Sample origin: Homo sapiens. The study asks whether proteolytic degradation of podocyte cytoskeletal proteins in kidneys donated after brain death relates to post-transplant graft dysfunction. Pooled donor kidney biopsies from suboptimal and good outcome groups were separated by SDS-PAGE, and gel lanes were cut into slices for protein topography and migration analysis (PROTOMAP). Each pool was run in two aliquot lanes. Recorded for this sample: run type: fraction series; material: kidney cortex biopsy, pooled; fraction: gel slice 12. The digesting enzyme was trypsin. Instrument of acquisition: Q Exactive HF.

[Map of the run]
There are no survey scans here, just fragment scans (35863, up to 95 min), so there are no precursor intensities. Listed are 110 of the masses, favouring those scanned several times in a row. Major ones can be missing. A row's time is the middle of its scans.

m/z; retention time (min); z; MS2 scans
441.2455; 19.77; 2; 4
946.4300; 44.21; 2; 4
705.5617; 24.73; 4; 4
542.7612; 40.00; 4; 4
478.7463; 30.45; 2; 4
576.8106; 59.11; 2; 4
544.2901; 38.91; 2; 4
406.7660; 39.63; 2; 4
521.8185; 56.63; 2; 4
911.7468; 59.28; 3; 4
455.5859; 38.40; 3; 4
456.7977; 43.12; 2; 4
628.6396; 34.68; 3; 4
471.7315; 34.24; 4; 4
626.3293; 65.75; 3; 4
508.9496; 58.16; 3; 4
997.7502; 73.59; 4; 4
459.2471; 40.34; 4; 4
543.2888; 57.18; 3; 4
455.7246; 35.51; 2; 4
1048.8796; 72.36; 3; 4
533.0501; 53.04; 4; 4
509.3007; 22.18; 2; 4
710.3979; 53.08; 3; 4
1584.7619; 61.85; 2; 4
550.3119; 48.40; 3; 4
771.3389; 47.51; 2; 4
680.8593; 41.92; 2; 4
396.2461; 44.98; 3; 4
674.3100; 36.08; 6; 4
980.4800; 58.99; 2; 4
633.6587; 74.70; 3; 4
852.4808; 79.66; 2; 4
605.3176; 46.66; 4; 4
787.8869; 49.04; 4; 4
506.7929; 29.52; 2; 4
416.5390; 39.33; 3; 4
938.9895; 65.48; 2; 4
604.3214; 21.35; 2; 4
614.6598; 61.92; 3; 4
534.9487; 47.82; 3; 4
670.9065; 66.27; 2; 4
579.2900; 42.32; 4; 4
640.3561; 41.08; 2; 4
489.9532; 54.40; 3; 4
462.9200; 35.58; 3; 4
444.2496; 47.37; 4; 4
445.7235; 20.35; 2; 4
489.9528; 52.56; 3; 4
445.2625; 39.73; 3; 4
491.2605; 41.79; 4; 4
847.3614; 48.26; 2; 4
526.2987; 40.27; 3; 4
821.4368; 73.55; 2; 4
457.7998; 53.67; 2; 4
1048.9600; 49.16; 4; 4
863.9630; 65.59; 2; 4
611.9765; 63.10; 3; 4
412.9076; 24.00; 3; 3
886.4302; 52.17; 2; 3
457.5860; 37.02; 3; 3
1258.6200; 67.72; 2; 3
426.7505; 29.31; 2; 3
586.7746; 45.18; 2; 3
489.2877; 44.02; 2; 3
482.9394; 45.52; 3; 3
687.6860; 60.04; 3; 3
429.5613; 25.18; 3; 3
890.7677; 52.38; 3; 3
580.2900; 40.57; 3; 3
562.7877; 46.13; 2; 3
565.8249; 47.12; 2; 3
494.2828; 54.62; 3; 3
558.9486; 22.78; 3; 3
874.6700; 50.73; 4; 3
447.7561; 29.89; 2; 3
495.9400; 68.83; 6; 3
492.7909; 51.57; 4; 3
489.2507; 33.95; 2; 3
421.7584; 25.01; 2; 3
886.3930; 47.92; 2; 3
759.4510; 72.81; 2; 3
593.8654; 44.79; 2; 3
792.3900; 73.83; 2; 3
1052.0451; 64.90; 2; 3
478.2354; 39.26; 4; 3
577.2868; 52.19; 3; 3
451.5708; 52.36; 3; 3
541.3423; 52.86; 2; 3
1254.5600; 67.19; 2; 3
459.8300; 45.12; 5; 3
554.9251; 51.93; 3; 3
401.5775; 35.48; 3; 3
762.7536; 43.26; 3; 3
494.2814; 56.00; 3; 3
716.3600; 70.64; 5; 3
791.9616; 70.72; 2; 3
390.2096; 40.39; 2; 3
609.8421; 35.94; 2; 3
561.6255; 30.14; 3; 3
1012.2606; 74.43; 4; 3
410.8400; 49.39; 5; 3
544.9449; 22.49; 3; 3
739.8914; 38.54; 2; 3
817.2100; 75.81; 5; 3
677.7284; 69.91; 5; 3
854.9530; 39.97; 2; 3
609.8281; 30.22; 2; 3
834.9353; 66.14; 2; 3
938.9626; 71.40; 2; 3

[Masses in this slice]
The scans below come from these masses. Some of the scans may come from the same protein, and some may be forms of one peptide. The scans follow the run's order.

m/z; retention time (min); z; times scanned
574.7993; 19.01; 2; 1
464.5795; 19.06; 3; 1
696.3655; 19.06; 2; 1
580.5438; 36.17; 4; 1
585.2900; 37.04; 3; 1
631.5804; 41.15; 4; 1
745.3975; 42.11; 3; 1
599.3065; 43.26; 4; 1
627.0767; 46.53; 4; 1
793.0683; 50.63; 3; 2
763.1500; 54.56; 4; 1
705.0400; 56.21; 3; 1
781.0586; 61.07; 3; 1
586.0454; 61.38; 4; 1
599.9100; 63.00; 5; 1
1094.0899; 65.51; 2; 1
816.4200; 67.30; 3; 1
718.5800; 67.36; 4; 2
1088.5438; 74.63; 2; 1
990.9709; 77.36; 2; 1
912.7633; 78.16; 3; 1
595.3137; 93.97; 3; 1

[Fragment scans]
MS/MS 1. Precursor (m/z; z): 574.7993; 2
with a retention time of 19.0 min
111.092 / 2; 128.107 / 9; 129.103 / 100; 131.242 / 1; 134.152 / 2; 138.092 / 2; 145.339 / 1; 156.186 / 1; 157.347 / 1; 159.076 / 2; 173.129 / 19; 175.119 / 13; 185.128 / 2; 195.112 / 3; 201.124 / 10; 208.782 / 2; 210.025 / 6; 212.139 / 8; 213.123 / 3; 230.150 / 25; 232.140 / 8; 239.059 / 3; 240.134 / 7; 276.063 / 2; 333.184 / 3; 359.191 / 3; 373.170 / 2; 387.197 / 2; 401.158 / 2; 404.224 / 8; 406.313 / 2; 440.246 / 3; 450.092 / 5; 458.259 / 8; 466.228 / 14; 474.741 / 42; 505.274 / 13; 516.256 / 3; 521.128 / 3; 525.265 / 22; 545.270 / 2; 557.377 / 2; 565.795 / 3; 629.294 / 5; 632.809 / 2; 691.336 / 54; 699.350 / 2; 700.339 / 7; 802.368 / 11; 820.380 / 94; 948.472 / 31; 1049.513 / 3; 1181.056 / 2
Top candidate: VTKEDATAGTR 99%
Protein: Dihydropyrimidinase (DPYS, Q14117)
Annotated peaks:
ion	m/z
GT internal	159.076
a2	173.129
y1	175.119
b2	201.124
TK-H2O internal	212.139
TK internal	230.150
y3	333.184
TKE internal	359.191
KED internal	373.170
y4-NH3	387.197
y4	404.224
b4-H2O	440.246
b4	458.259
y9-NH3++	466.228
y9++	474.741
y5	505.274
y10-H2O++	516.256
y10++	525.265
parent-H2O++	565.795
y7	691.336
y8-H2O	802.368
y8	820.380
y9	948.472
y10	1049.513

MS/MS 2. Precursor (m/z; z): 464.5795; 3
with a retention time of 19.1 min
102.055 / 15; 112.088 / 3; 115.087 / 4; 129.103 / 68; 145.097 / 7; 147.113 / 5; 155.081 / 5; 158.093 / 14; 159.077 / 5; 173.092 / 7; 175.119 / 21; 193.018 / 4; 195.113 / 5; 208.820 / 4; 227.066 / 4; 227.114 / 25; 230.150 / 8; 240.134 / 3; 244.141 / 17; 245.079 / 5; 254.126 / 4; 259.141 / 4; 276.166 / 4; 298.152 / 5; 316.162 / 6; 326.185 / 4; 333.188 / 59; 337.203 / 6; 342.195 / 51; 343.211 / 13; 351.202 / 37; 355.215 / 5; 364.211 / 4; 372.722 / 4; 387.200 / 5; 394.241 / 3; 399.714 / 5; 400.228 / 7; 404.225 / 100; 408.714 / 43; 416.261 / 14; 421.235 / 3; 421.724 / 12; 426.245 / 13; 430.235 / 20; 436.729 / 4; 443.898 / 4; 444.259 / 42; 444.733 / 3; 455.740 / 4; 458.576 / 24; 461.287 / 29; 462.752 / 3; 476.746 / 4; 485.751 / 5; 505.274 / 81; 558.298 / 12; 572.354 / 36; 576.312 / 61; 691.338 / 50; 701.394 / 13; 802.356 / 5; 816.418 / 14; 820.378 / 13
Compared with scan 1, the neutral mass is about 243.13 Da heavier. Shared peaks include scan 1's y1, y3, y4, y5, y7 and y8. Moved by the same mass: scan 1's b2 to 444.259 (b4 here), b4 to 701.394 (b6 here).
Top candidate: SRVTKEDATAGTR 99%
Protein: Dihydropyrimidinase (DPYS, Q14117)
Annotated peaks:
ion	m/z
immonium E	102.055
immonium R-NH3	112.088
AT-CO internal	145.097
AT-H2O internal	155.081
y1-NH3	158.093
GT internal	159.077
AT internal	173.092
y1	175.119
ED-H2O internal	227.066
b2-NH3	227.114
TK internal	230.150
b2	244.141
ED internal	245.079
y2-NH3	259.141
y2	276.166
y3-NH3	316.162
b3-NH3	326.185
y3	333.188
b6-H2O++	342.195
b3	343.211
b6++	351.202
y4-NH3	387.200
b7-H2O++	399.714
y4	404.225
b7++	408.714
a4	416.261
b4-H2O	426.245
b4	444.259
parent-H2O+++	458.576
b9-H2O++	485.751
y5	505.274
y6-H2O	558.298
b5	572.354
y6	576.312
y7	691.338
b6	701.394
b7	816.418
y8	820.378

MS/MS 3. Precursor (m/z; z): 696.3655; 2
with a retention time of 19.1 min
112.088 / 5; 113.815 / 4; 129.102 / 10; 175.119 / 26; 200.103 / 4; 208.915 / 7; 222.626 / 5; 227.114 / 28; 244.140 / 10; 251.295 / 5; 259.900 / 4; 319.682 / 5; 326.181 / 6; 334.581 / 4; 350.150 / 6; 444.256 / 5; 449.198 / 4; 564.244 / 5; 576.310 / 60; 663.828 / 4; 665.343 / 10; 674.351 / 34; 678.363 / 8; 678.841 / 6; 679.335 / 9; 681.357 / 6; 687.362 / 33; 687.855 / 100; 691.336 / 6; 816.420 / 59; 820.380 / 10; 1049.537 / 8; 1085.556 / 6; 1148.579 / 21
The same neutral mass as scan 2, at another charge and at about the same time. Recurring here: that scan's b2, b4, b7, y1, y6, y7 and y8.
Top candidate: SRVTKEDATAGTR 99%
Protein: Dihydropyrimidinase (DPYS, Q14117)
Annotated peaks:
ion	m/z
immonium R-NH3	112.088
y1	175.119
b2-NH3	227.114
b2	244.140
b3-NH3	326.181
b4	444.256
y6	576.310
parent-H2O++	687.362
parent-NH3++	687.855
y7	691.336
b7	816.420
y8	820.380

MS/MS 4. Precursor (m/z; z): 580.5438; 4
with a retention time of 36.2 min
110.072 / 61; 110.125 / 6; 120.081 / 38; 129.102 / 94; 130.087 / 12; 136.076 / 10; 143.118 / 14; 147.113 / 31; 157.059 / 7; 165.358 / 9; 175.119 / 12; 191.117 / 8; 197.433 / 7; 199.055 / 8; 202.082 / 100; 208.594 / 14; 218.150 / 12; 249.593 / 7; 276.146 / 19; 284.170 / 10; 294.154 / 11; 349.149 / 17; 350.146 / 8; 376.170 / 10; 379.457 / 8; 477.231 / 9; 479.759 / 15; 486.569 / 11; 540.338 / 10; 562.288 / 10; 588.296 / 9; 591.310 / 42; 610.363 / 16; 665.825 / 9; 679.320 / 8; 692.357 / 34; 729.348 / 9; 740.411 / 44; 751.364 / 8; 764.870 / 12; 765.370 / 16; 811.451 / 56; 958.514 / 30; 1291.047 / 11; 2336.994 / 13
Top candidate: GVHSGKMDENRFVAVTSTNAAK 90%
Protein: Dihydropyrimidinase (DPYS, Q14117)
Annotated peaks:
ion	m/z
immonium H	110.072
immonium F	120.081
a2	129.102
y1-NH3	130.087
y1	147.113
y2	218.150
b3-H2O	276.146
b3	294.154
b13+++	486.569
y6	591.310
y7	692.357
b13++	729.348
b14++	764.870
b14++ 13C	765.370

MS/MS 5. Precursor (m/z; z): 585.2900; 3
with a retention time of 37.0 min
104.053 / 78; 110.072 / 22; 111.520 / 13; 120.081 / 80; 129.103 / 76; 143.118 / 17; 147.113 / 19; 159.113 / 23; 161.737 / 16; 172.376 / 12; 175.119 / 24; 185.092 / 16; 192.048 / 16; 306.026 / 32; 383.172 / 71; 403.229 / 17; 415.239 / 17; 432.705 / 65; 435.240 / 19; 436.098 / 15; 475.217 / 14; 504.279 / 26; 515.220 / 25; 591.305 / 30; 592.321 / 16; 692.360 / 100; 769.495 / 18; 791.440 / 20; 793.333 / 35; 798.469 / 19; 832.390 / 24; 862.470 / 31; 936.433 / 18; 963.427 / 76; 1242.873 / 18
Against scan 4, this peptide measures about 565.30 Da lighter. The peaks in common include that scan's y1, y6 and y7.
Top candidate: MDENRFVAVTSTNAAK 99%
Protein: Dihydropyrimidinase (DPYS, Q14117)
Annotated peaks:
ion	m/z
immonium M	104.053
immonium F	120.081
y1-H2O	129.103
y1	147.113
y4	403.229
y5	504.279
DENR internal	515.220
y6	591.305
y7	692.360
y8	791.440
b6	793.333
y9	862.470
b8	963.427

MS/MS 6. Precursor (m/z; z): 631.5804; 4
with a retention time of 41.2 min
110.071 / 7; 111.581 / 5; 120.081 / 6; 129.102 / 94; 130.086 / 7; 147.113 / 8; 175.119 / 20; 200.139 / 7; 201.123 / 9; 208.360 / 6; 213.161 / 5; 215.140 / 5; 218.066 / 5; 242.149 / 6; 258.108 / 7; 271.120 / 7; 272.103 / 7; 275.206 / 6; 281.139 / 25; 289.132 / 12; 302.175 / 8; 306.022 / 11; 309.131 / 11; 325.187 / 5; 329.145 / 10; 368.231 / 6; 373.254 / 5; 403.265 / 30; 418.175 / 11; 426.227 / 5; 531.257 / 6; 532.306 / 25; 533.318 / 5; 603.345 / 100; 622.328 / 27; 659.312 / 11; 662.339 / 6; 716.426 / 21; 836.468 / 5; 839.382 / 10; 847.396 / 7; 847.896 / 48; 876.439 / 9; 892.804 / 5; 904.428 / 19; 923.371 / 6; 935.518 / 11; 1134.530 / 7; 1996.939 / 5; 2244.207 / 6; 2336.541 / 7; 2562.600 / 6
Top candidate: C[Carbamidomethyl]KEIGAIAQVHAEN[Deamidated]GDLIAEGAKK 90%; or C[Carbamidomethyl]KEIGAIAQ[Deamidated]VHAENGDLIAEGAKK 5%
The fragments leave the site open.
Protein: Dihydropyrimidinase (DPYS, Q14117)
Annotated peaks (best match):
ion	m/z
immonium H	110.071
y1-H2O	129.102
y1-NH3	130.086
y1	147.113
AK internal	200.139
IGA internal	242.149
AEG internal	258.108
b2-H2O	271.120
b2-NH3	272.103
y2	275.206
b2	289.132
y6++	302.175
AEGA internal	329.145
y4	403.265
b3	418.175
b4	531.257
y5	532.306
y6	603.345
y18+++	622.328
b6	659.312
y7	716.426
b16-NH3++	839.382
b16++	847.896
y17++	876.439
b17++	904.428

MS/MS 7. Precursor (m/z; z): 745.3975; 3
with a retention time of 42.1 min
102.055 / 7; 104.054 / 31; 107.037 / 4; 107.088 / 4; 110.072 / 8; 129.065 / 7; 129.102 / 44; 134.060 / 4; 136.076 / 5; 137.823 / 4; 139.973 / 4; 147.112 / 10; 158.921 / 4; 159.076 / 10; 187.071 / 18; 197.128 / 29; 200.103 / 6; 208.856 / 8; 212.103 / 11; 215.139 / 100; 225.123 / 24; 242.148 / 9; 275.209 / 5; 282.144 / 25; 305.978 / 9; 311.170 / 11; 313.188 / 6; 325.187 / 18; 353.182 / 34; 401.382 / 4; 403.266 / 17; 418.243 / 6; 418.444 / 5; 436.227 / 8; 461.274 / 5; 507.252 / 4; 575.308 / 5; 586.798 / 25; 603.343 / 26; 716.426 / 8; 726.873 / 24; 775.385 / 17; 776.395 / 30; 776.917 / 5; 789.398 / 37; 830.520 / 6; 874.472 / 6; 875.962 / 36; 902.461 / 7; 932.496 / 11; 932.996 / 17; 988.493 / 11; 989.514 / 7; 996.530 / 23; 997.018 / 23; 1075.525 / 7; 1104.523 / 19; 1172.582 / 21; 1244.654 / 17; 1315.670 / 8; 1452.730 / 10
Compared with scan 6, the neutral mass is about 289.12 Da lighter. Shared peaks include scan 6's y1, y2, y4, y6 and y7.
Top candidate: EIGAIAQVHAENGDLIAEGAKK 99%
Protein: Dihydropyrimidinase (DPYS, Q14117)
Annotated peaks:
ion	m/z
a1	102.055
immonium H	110.072
GA internal	129.065
y1-H2O	129.102
y1	147.112
EG-CO internal	159.076
EG internal	187.071
AQ internal	200.103
a2	215.139
b2-H2O	225.123
IGA internal	242.148
y2	275.209
b3-H2O	282.144
IAQ internal	313.188
b4-H2O	353.182
y4	403.266
AQVH internal	436.227
y6	603.343
y7	716.426
y14++	726.873
y15++	776.395
y17++	875.962
b9-NH3	902.461
y18++	932.496
y18++ 13C	932.996
y20++	996.530
y12	1244.654
y13	1315.670
y14	1452.730

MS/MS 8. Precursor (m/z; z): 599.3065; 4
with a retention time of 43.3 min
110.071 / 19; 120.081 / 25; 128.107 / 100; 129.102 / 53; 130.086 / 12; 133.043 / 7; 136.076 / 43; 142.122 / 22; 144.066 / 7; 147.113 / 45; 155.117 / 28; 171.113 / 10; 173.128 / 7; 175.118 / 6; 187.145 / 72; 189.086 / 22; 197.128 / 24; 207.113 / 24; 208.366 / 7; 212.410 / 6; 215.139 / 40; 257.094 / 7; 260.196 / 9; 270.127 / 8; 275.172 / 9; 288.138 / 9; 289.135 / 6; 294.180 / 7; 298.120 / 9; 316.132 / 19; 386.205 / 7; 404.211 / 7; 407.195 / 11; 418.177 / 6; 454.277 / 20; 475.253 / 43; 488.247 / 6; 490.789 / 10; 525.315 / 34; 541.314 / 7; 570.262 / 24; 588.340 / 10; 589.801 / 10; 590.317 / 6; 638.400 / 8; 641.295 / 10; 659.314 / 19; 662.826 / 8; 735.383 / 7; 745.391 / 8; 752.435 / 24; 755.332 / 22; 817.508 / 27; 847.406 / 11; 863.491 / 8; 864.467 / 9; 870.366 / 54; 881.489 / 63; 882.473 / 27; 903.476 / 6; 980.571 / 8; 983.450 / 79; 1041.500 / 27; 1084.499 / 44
Against scan 6, this peptide measures about 129.10 Da lighter. Shared peaks include scan 6's b2, b3, b6 and y1.
Top candidate: C[Carbamidomethyl]KEIGAIAQVHAENGDLIAEGAK 99%
Protein: Dihydropyrimidinase (DPYS, Q14117)
Annotated peaks:
ion	m/z
immonium H	110.071
y1-H2O	129.102
y1-NH3	130.086
a1	133.043
y1	147.113
y3	275.172
b2	289.135
y4-H2O	386.205
y4	404.211
b3	418.177
y5	475.253
b5-H2O	570.262
y6	588.340
b6-H2O	641.295
b6	659.314
y13++	662.826
y22+++	745.391
b16++	847.406

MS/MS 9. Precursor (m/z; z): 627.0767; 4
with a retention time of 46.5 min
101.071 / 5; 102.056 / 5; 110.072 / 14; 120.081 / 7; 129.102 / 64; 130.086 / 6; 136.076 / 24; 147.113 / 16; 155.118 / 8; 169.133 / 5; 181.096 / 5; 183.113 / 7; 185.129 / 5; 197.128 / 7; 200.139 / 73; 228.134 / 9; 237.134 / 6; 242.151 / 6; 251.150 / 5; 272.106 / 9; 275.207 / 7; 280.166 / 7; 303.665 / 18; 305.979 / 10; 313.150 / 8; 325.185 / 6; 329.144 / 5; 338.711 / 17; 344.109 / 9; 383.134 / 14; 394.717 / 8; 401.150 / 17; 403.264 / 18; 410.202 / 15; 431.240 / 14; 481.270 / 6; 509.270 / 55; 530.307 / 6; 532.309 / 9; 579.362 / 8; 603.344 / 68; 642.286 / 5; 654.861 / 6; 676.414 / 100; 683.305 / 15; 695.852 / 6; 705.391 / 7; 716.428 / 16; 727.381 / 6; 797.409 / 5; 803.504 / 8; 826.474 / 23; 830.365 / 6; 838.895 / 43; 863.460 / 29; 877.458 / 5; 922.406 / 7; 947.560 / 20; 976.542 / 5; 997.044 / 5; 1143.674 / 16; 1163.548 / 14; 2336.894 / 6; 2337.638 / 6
Top candidate: C[Pyro-carbamidomethyl]KEIGAIAQVHAENGDLIAEGAKK 40%
Protein: Dihydropyrimidinase (DPYS, Q14117), if the peptide is right
Annotated peaks:
ion	m/z
immonium Q	101.071
immonium E	102.056
immonium H	110.072
y1-H2O	129.102
y1-NH3	130.086
y1	147.113
IGA internal	242.151
b2	272.106
y2	275.207
AEGA internal	329.144
b3-H2O	383.134
b3	401.150
y4	403.264
y5	532.309
y6	603.344
b6	642.286
b13++	695.852
y7	716.428
b16-NH3++	830.365
b16++	838.895

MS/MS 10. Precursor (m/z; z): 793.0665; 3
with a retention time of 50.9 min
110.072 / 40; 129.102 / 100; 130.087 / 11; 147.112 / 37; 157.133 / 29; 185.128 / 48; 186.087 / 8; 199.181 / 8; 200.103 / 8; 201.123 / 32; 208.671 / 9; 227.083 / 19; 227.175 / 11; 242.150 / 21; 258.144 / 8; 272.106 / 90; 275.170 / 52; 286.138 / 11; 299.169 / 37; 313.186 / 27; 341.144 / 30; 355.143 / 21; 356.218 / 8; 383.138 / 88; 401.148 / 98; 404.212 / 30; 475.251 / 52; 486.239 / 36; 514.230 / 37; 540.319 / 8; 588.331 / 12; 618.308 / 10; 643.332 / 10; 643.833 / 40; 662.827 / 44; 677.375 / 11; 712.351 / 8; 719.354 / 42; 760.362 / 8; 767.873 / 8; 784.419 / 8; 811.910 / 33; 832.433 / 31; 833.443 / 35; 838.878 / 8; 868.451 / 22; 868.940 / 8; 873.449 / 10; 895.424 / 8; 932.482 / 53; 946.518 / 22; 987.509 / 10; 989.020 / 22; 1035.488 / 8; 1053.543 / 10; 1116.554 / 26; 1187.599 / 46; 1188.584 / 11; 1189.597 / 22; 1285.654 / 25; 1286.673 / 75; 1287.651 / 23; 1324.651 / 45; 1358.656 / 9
Against scan 8, the neutral mass is about 17.02 Da lighter. Shared peaks include that scan's y1, y3, y4, y5, y6 and y13++. Shifted by that mass, divided by the ion's charge: that scan's b3 to 401.148, b16++ to 838.878.
Top candidate: C[Pyro-carbamidomethyl]KEIGAIAQVHAENGDLIAEGAK 75%
Protein: Dihydropyrimidinase (DPYS, Q14117), if the peptide is right
Annotated peaks:
ion	m/z
immonium H	110.072
y1-H2O	129.102
y1-NH3	130.087
y1	147.112
AI-CO internal	157.133
AI internal	185.128
LI-CO internal	199.181
AQ internal	200.103
y2-NH3	201.123
LI internal	227.175
IGA internal	242.150
y3-NH3	258.144
b2	272.106
y3	275.170
GDL internal	286.138
AQV internal	299.169
IAQ internal	313.186
b3-H2O	383.138
b3	401.148
y4	404.212
y5	475.251
a4	486.239
b4	514.230
y6	588.331
y13++	662.827
y14++	712.351
y15-NH3++	767.873
y16++	811.910
b16++	838.878
y17++	868.451
b17++	895.424
y19++	932.482
y10	987.509
y20++	989.020
b10	1053.543
y11	1116.554
y12	1187.599
y13	1324.651

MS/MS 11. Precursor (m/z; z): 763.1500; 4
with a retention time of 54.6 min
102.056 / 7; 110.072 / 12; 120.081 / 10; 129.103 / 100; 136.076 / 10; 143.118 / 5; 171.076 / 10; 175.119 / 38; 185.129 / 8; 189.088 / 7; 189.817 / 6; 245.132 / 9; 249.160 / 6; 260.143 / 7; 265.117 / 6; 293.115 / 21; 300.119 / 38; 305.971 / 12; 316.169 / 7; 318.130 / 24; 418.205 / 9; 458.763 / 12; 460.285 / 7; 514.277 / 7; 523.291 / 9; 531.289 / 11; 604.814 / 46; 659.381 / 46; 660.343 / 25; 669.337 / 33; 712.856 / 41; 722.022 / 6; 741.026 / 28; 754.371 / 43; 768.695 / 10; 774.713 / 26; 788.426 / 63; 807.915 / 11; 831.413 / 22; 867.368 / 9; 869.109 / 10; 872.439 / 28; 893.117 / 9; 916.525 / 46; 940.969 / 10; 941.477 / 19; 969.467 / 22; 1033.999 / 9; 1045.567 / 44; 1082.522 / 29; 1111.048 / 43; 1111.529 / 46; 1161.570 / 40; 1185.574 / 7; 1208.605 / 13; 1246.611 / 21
Top candidate: KMLALGITGPEGHELC[Carbamidomethyl]RPEAVEAEATLR at M+1 90%
Protein: Dihydropyrimidinase (DPYS, Q14117)
Annotated peaks:
ion	m/z
immonium E	102.056
immonium H	110.072
y1	175.119
b2	260.143
MLA internal	316.169
y4	460.285
y19+++	722.022
y20+++	741.026
y21+++	774.713
y14++	807.915
y23+++	831.413
y24+++	869.109
y15++	872.439
y16++	940.969
y16++ 13C	941.477
y17++	969.467
y18++	1033.999
y19++	1082.522
y20++	1111.048
y21++	1161.570
y23++	1246.611

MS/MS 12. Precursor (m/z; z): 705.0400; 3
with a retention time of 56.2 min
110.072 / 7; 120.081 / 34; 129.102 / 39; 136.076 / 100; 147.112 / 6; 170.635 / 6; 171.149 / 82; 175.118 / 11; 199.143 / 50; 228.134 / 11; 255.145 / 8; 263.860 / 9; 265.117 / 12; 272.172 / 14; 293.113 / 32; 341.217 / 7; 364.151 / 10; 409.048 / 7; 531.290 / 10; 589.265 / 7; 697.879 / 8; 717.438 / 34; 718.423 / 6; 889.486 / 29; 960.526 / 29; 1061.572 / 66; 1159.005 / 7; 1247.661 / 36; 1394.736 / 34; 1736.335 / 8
Top candidate: VVYEAGVFSVTAGDGKFIPR at M+1 90%
Protein: Dihydropyrimidinase (DPYS, Q14117)
Annotated peaks:
ion	m/z
immonium F	120.081
immonium Y	136.076
a2	171.149
y1	175.118
b2	199.143
AGV internal	228.134
y2-NH3	255.145
YE-CO internal	265.117
y2	272.172
YE internal	293.113
YEA internal	364.151
y10++	531.290
y13++	697.879
y6	717.438
y8	889.486
y9	960.526
y10	1061.572
y12	1247.661
y13	1394.736

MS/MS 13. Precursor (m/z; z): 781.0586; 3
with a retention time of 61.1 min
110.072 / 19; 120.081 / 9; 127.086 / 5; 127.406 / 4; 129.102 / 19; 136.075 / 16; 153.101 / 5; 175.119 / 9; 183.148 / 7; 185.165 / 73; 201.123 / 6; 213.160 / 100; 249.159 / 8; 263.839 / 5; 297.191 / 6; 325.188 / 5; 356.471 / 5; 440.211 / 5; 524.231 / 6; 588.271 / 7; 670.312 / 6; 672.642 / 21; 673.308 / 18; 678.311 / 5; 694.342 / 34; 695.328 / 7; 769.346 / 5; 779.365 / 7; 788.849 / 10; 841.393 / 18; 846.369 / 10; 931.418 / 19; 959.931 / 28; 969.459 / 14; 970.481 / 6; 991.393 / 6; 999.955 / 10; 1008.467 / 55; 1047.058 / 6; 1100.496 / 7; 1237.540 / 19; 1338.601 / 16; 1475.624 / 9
Top candidate: LVLPGGIDTHTHMQFPFMGSR 99%
Protein: Dihydropyrimidinase (DPYS, Q14117)
Annotated peaks:
ion	m/z
immonium H	110.072
immonium F	120.081
y1	175.119
a2	185.165
b2	213.160
LPGG internal	325.188
PGGID internal	440.211
y18+++	672.642
y6	694.342
y13++	788.849
y7	841.393
y14++	846.369
y16++	931.418
y17++	959.931
y8	969.459
y18-NH3++	999.955
y18++	1008.467
y9	1100.496
y10	1237.540
y11	1338.601

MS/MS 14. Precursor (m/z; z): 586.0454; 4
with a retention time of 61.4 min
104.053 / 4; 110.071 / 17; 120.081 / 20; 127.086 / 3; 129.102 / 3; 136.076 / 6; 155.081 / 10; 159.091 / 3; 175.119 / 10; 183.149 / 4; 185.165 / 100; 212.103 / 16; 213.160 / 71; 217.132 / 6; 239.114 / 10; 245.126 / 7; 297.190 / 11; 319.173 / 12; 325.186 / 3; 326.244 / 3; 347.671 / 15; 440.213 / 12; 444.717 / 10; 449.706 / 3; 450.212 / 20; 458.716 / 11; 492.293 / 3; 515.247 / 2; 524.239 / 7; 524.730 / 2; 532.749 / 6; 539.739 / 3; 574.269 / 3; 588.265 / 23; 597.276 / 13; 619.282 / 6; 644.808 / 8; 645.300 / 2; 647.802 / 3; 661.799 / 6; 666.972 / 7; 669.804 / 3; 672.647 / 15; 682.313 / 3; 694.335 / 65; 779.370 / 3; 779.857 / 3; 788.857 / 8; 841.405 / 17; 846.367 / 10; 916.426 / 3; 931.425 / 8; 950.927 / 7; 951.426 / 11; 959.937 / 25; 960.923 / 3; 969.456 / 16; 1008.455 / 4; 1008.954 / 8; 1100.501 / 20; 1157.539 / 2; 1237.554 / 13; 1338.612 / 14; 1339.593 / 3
Same neutral mass as scan 13, in a different charge state and at about the same time. Shared peaks include that scan's y10, y11, y13++, y14++, y16++, y17++, y18++ and y18+++.
Top candidate: LVLPGGIDTHTHMQFPFMGSR 99%
Protein: Dihydropyrimidinase (DPYS, Q14117)
Annotated peaks:
ion	m/z
immonium M	104.053
immonium H	110.071
immonium F	120.081
PG-CO internal	127.086
PG internal	155.081
y1	175.119
a2	185.165
PGG internal	212.103
b2	213.160
TH internal	239.114
y2-NH3	245.126
y3	319.173
LPGG internal	325.186
b3	326.244
y6++	347.671
PGGID internal	440.213
y4	450.212
y5	597.276
y10++	619.282
y11++	669.804
y18+++	672.647
y6	694.335
y13-H2O++	779.857
y13++	788.857
y7	841.405
y14++	846.367
y16++	931.425
y17-H2O++	950.927
y17-NH3++	951.426
y17++	959.937
y8	969.456
y18++	1008.455
y18++ 13C	1008.954
y9	1100.501
y10	1237.554
y11	1338.612

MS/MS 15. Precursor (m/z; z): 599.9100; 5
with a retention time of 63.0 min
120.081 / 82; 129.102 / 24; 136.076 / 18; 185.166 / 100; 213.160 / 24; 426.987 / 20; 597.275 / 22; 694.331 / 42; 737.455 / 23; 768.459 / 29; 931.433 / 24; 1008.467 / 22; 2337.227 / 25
Relative to scan 13, the neutral mass is about 654.36 Da heavier. Recurring here: that scan's y6, y16++ and y18++.
Top candidate: VLDAAGKLVLPGGIDTHTHMQFPFMGSR 60%
Protein: Dihydropyrimidinase (DPYS, Q14117), if the peptide is right
Annotated peaks:
ion	m/z
immonium F	120.081
a2	185.166
b2	213.160
y5	597.275
y6	694.331
b8	768.459
y16++	931.433
y18++	1008.467

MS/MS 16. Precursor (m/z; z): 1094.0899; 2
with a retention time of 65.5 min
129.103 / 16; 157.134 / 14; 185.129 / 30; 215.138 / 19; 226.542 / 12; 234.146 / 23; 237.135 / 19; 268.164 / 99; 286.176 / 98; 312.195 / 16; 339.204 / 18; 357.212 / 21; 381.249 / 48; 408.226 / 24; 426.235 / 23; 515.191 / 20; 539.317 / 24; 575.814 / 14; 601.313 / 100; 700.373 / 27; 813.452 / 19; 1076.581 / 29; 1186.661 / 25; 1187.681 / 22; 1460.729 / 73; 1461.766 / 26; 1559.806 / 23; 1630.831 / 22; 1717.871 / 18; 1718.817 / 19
Top candidate: AITIASAVNC[Carbamidomethyl]PLYIVHVMSK 99%
Protein: Dihydropyrimidinase (DPYS, Q14117)
Annotated peaks:
ion	m/z
y1-H2O	129.103
a2	157.134
b2	185.129
IT internal	215.138
y2	234.146
VH internal	237.135
b3-H2O	268.164
b3	286.176
b4-H2O	381.249
b6-H2O	539.317
y5	601.313
y6	700.373
y7	813.452
y10	1186.661
y12	1460.729
y13	1559.806
y14	1630.831
y15	1717.871

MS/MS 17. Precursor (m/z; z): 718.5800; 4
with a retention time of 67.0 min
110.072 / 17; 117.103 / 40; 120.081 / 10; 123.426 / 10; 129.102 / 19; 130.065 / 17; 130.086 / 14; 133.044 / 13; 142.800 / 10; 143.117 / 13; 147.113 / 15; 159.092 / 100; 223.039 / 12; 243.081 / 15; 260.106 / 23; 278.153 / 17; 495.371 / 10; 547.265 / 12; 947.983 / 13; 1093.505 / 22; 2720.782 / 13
Top candidate: VC[Carbamidomethyl]C[Carbamidomethyl]DYSLHVAVTWWSDQVKEEMK at M+1 60%
Protein: Dihydropyrimidinase (DPYS, Q14117), if the peptide is right
Annotated peaks:
ion	m/z
immonium H	110.072
y1-H2O	129.102
y1-NH3	130.086
immonium C(cam)	133.044
y1	147.113
immonium W	159.092
b2	260.106
y2	278.153
y9++	547.265

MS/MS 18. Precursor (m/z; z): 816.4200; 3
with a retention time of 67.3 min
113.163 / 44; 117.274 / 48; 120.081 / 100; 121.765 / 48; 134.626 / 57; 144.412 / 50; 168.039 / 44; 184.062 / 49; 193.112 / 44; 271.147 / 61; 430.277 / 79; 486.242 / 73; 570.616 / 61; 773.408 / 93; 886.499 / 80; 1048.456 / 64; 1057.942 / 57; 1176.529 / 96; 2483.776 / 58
Top candidate: GGRVVNDDFSEVADVLVEDGVVR at M+1 60%
Protein: Dihydropyrimidinase (DPYS, Q14117), if the peptide is right
Annotated peaks:
ion	m/z
immonium F	120.081
y4	430.277
y7	773.408
y8	886.499
b11	1176.529

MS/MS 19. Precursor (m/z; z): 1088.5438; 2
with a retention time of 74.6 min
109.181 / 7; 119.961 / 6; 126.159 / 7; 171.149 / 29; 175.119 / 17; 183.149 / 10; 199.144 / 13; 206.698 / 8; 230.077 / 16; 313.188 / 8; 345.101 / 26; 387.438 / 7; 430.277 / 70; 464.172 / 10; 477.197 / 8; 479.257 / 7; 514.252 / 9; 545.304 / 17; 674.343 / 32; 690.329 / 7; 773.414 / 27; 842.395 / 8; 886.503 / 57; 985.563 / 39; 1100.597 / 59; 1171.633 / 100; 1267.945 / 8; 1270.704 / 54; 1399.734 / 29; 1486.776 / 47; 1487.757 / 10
Top candidate: VVNDDFSEVADVLVEDGVVR 99%
Protein: Dihydropyrimidinase (DPYS, Q14117)
Annotated peaks:
ion	m/z
a2	171.149
y1	175.119
b2	199.144
ND internal	230.077
b3	313.188
y4	430.277
y5	545.304
y6	674.343
y7	773.414
y8	886.503
y9	985.563
y10	1100.597
y11	1171.633
y12	1270.704
y13	1399.734
y14	1486.776

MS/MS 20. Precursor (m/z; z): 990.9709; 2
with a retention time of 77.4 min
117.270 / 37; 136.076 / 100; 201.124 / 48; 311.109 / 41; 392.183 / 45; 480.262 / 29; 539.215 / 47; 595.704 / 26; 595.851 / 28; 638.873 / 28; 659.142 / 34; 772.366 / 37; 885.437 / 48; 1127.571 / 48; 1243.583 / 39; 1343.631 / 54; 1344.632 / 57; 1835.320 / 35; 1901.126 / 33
Top candidate: DLYM[Oxidation]VTDLELYEAFSR 90%
Protein: Dihydropyrimidinase (DPYS, Q14117)
Annotated peaks:
ion	m/z
immonium Y	136.076
a2	201.124
b3	392.183
y4	480.262
b4	539.215
y6	772.366
y7	885.437
y9	1127.571
y11	1343.631
y11 13C	1344.632

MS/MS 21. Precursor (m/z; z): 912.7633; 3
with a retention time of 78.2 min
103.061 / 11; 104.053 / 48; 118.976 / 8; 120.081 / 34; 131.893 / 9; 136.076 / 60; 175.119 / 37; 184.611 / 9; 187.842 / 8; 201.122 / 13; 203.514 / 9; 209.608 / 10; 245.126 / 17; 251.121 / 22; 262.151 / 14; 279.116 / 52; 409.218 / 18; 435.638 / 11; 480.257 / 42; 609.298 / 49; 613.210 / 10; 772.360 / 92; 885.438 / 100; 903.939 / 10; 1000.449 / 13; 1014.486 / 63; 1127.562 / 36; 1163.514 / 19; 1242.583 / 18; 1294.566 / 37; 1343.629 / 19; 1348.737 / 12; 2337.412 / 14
Against scan 20, this peptide measures about 755.34 Da heavier. Shared peaks include scan 20's y4, y7, y9 and y11. Moved by the same mass: that scan's b4 to 1294.566 (b10 here).
Top candidate: MFMAYKDLYMVTDLELYEAFSR 99%
Protein: Dihydropyrimidinase (DPYS, Q14117)
Annotated peaks:
ion	m/z
immonium M	104.053
immonium F	120.081
immonium Y	136.076
y1	175.119
VT internal	201.122
y2-NH3	245.126
a2	251.121
y2	262.151
b2	279.116
y3	409.218
y4	480.257
y5	609.298
b6	772.360
y7	885.438
b8	1000.449
y8	1014.486
y9	1127.562
b9	1163.514
y10	1242.583
b10	1294.566
y11	1343.629

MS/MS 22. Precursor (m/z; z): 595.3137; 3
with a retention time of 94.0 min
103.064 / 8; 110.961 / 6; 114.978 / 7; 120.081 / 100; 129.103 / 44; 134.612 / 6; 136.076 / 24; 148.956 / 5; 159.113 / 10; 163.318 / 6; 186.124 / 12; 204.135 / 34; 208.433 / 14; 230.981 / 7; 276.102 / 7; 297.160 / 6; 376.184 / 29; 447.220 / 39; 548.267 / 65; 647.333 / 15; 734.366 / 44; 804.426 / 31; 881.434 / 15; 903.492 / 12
Top candidate: GKVVYEAGVFSVTAGDGK 99%
Protein: Dihydropyrimidinase (DPYS, Q14117)
Annotated peaks:
ion	m/z
immonium F	120.081
y1-H2O	129.103
immonium Y	136.076
b2	186.124
y2	204.135
y4	376.184
y5	447.220
y6	548.267
y7	647.333
y8	734.366
b8	804.426
y9	881.434
b9	903.492

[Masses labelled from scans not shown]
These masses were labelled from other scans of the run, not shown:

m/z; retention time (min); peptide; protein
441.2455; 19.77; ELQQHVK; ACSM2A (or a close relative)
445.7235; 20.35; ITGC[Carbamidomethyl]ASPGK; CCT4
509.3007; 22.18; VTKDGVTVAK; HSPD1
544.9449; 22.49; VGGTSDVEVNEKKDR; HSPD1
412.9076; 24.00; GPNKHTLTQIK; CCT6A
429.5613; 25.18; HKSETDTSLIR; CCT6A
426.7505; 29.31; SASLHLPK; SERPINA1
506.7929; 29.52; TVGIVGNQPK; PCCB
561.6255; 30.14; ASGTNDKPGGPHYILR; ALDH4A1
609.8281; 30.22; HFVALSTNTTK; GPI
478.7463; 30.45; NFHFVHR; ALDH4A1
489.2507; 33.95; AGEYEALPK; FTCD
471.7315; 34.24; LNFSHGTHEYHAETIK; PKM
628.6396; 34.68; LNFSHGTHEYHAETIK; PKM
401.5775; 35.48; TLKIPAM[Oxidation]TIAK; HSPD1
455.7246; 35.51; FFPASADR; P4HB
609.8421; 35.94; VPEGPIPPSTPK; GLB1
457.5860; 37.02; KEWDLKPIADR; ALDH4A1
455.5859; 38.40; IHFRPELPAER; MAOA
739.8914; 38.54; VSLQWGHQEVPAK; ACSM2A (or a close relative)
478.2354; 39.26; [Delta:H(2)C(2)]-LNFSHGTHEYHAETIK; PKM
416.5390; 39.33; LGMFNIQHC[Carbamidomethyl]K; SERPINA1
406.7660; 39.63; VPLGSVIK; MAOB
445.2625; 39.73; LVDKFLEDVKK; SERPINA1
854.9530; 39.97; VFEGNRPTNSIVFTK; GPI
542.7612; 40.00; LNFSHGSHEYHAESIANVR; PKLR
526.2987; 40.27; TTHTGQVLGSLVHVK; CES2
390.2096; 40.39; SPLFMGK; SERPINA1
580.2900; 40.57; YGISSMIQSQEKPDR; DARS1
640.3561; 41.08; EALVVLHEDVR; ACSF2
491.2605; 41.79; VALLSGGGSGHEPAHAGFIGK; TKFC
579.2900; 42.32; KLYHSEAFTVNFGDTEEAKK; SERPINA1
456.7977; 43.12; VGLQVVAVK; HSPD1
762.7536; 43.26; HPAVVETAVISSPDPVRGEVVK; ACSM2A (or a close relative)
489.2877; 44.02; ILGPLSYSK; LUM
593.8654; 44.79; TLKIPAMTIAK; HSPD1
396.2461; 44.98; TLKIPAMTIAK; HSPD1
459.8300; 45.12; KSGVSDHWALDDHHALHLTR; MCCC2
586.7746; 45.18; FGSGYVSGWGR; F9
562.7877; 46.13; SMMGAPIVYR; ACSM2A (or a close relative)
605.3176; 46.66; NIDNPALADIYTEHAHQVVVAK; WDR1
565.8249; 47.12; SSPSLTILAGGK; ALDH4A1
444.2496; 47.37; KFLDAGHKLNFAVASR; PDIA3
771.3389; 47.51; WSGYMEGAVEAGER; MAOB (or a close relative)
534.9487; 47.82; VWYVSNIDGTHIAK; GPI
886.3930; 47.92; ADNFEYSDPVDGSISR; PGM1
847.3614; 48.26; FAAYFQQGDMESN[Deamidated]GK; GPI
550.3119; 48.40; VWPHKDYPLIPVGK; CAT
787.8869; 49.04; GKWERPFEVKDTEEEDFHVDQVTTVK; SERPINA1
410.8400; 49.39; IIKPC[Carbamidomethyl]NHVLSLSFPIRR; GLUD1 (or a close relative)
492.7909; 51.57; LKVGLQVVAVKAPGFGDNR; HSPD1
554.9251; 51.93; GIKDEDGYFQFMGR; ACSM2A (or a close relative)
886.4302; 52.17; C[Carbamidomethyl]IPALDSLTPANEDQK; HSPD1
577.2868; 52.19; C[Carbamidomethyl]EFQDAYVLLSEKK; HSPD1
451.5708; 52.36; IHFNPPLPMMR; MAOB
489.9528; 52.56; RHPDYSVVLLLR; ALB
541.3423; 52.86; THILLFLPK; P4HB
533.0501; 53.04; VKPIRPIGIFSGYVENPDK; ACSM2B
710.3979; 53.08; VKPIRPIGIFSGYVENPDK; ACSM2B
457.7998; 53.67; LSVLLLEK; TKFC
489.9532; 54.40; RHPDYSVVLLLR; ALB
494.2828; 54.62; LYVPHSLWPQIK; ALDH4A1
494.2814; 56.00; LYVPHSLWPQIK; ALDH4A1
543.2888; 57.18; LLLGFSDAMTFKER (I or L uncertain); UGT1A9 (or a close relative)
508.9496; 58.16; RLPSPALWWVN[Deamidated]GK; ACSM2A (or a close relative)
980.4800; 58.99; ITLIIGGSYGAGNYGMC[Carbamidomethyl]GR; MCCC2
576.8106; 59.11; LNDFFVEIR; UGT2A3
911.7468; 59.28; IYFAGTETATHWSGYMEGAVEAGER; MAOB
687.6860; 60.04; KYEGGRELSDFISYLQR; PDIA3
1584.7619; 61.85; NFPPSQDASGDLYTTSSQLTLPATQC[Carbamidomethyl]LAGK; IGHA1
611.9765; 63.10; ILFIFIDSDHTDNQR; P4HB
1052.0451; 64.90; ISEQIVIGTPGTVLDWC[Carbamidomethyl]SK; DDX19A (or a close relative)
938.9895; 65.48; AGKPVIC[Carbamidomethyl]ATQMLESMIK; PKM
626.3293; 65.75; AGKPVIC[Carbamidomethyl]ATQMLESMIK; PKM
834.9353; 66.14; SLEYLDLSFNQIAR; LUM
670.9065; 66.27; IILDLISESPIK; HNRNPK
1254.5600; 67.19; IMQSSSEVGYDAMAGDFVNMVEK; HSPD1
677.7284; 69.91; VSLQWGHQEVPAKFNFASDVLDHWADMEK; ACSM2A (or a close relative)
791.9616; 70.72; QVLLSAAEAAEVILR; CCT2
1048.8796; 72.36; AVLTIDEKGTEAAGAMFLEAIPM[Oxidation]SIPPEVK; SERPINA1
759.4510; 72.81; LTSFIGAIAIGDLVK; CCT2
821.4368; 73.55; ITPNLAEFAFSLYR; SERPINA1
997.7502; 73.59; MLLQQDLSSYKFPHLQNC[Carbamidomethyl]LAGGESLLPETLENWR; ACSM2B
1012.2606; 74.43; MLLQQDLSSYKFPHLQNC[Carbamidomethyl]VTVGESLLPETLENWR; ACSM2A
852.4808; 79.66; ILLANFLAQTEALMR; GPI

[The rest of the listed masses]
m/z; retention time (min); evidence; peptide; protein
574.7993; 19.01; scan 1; VTKEDATAGTR; DPYS
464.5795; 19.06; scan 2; SRVTKEDATAGTR; DPYS
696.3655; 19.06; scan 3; SRVTKEDATAGTR; DPYS
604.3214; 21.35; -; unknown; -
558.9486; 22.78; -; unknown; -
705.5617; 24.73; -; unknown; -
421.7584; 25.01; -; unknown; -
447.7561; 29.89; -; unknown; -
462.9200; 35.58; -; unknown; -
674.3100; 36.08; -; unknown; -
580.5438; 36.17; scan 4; GVHSGKMDENRFVAVTSTNAAK; DPYS
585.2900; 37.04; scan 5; MDENRFVAVTSTNAAK; DPYS
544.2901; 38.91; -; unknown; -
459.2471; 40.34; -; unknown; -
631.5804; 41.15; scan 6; C[Carbamidomethyl]KEIGAIAQVHAEN[Deamidated]GDLIAEGAKK (site uncertain); DPYS
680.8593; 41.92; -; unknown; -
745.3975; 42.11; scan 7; EIGAIAQVHAENGDLIAEGAKK; DPYS
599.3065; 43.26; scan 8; C[Carbamidomethyl]KEIGAIAQVHAENGDLIAEGAK; DPYS
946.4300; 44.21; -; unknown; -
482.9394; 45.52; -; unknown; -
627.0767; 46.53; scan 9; C[Pyro-carbamidomethyl]KEIGAIAQVHAENGDLIAEGAKK (only a guess); DPYS, if the peptide is right
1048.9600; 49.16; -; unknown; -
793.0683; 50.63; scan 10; C[Pyro-carbamidomethyl]KEIGAIAQVHAENGDLIAEGAK (uncertain); DPYS, if the peptide is right
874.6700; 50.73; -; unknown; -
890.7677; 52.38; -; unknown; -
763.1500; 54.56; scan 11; KMLALGITGPEGHELC[Carbamidomethyl]RPEAVEAEATLR at M+1; DPYS
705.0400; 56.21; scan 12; VVYEAGVFSVTAGDGKFIPR at M+1; DPYS
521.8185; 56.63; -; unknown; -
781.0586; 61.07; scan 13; LVLPGGIDTHTHMQFPFMGSR; DPYS
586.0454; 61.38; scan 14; LVLPGGIDTHTHMQFPFMGSR; DPYS
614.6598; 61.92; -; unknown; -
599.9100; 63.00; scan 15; VLDAAGKLVLPGGIDTHTHMQFPFMGSR (uncertain); DPYS, if the peptide is right
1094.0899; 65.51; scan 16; AITIASAVNC[Carbamidomethyl]PLYIVHVMSK; DPYS
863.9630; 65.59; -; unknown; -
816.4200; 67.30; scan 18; GGRVVNDDFSEVADVLVEDGVVR at M+1 (uncertain); DPYS, if the peptide is right
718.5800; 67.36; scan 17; VC[Carbamidomethyl]C[Carbamidomethyl]DYSLHVAVTWWSDQVKEEMK at M+1 (uncertain); DPYS, if the peptide is right
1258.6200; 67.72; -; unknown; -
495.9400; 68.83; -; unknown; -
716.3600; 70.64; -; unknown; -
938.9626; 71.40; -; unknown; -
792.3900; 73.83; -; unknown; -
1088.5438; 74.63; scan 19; VVNDDFSEVADVLVEDGVVR; DPYS
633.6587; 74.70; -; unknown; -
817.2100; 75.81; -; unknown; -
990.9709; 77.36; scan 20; DLYM[Oxidation]VTDLELYEAFSR; DPYS
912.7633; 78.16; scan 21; MFMAYKDLYMVTDLELYEAFSR; DPYS
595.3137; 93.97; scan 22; GKVVYEAGVFSVTAGDGK; DPYS

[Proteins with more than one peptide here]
- Scans 1, 2, 3, 4, 5, 6, 7, 8, 11, 12, 13, 14, 16, 19, 20, 21 and 22: 15 peptides of Dihydropyrimidinase (DPYS, Q14117). These scans cover residues 14-33, 58-78, 160-252, 363-384, 444-465 and 502-514 of its 519 residues. Scans 9, 10, 15, 17 and 18 may belong here too.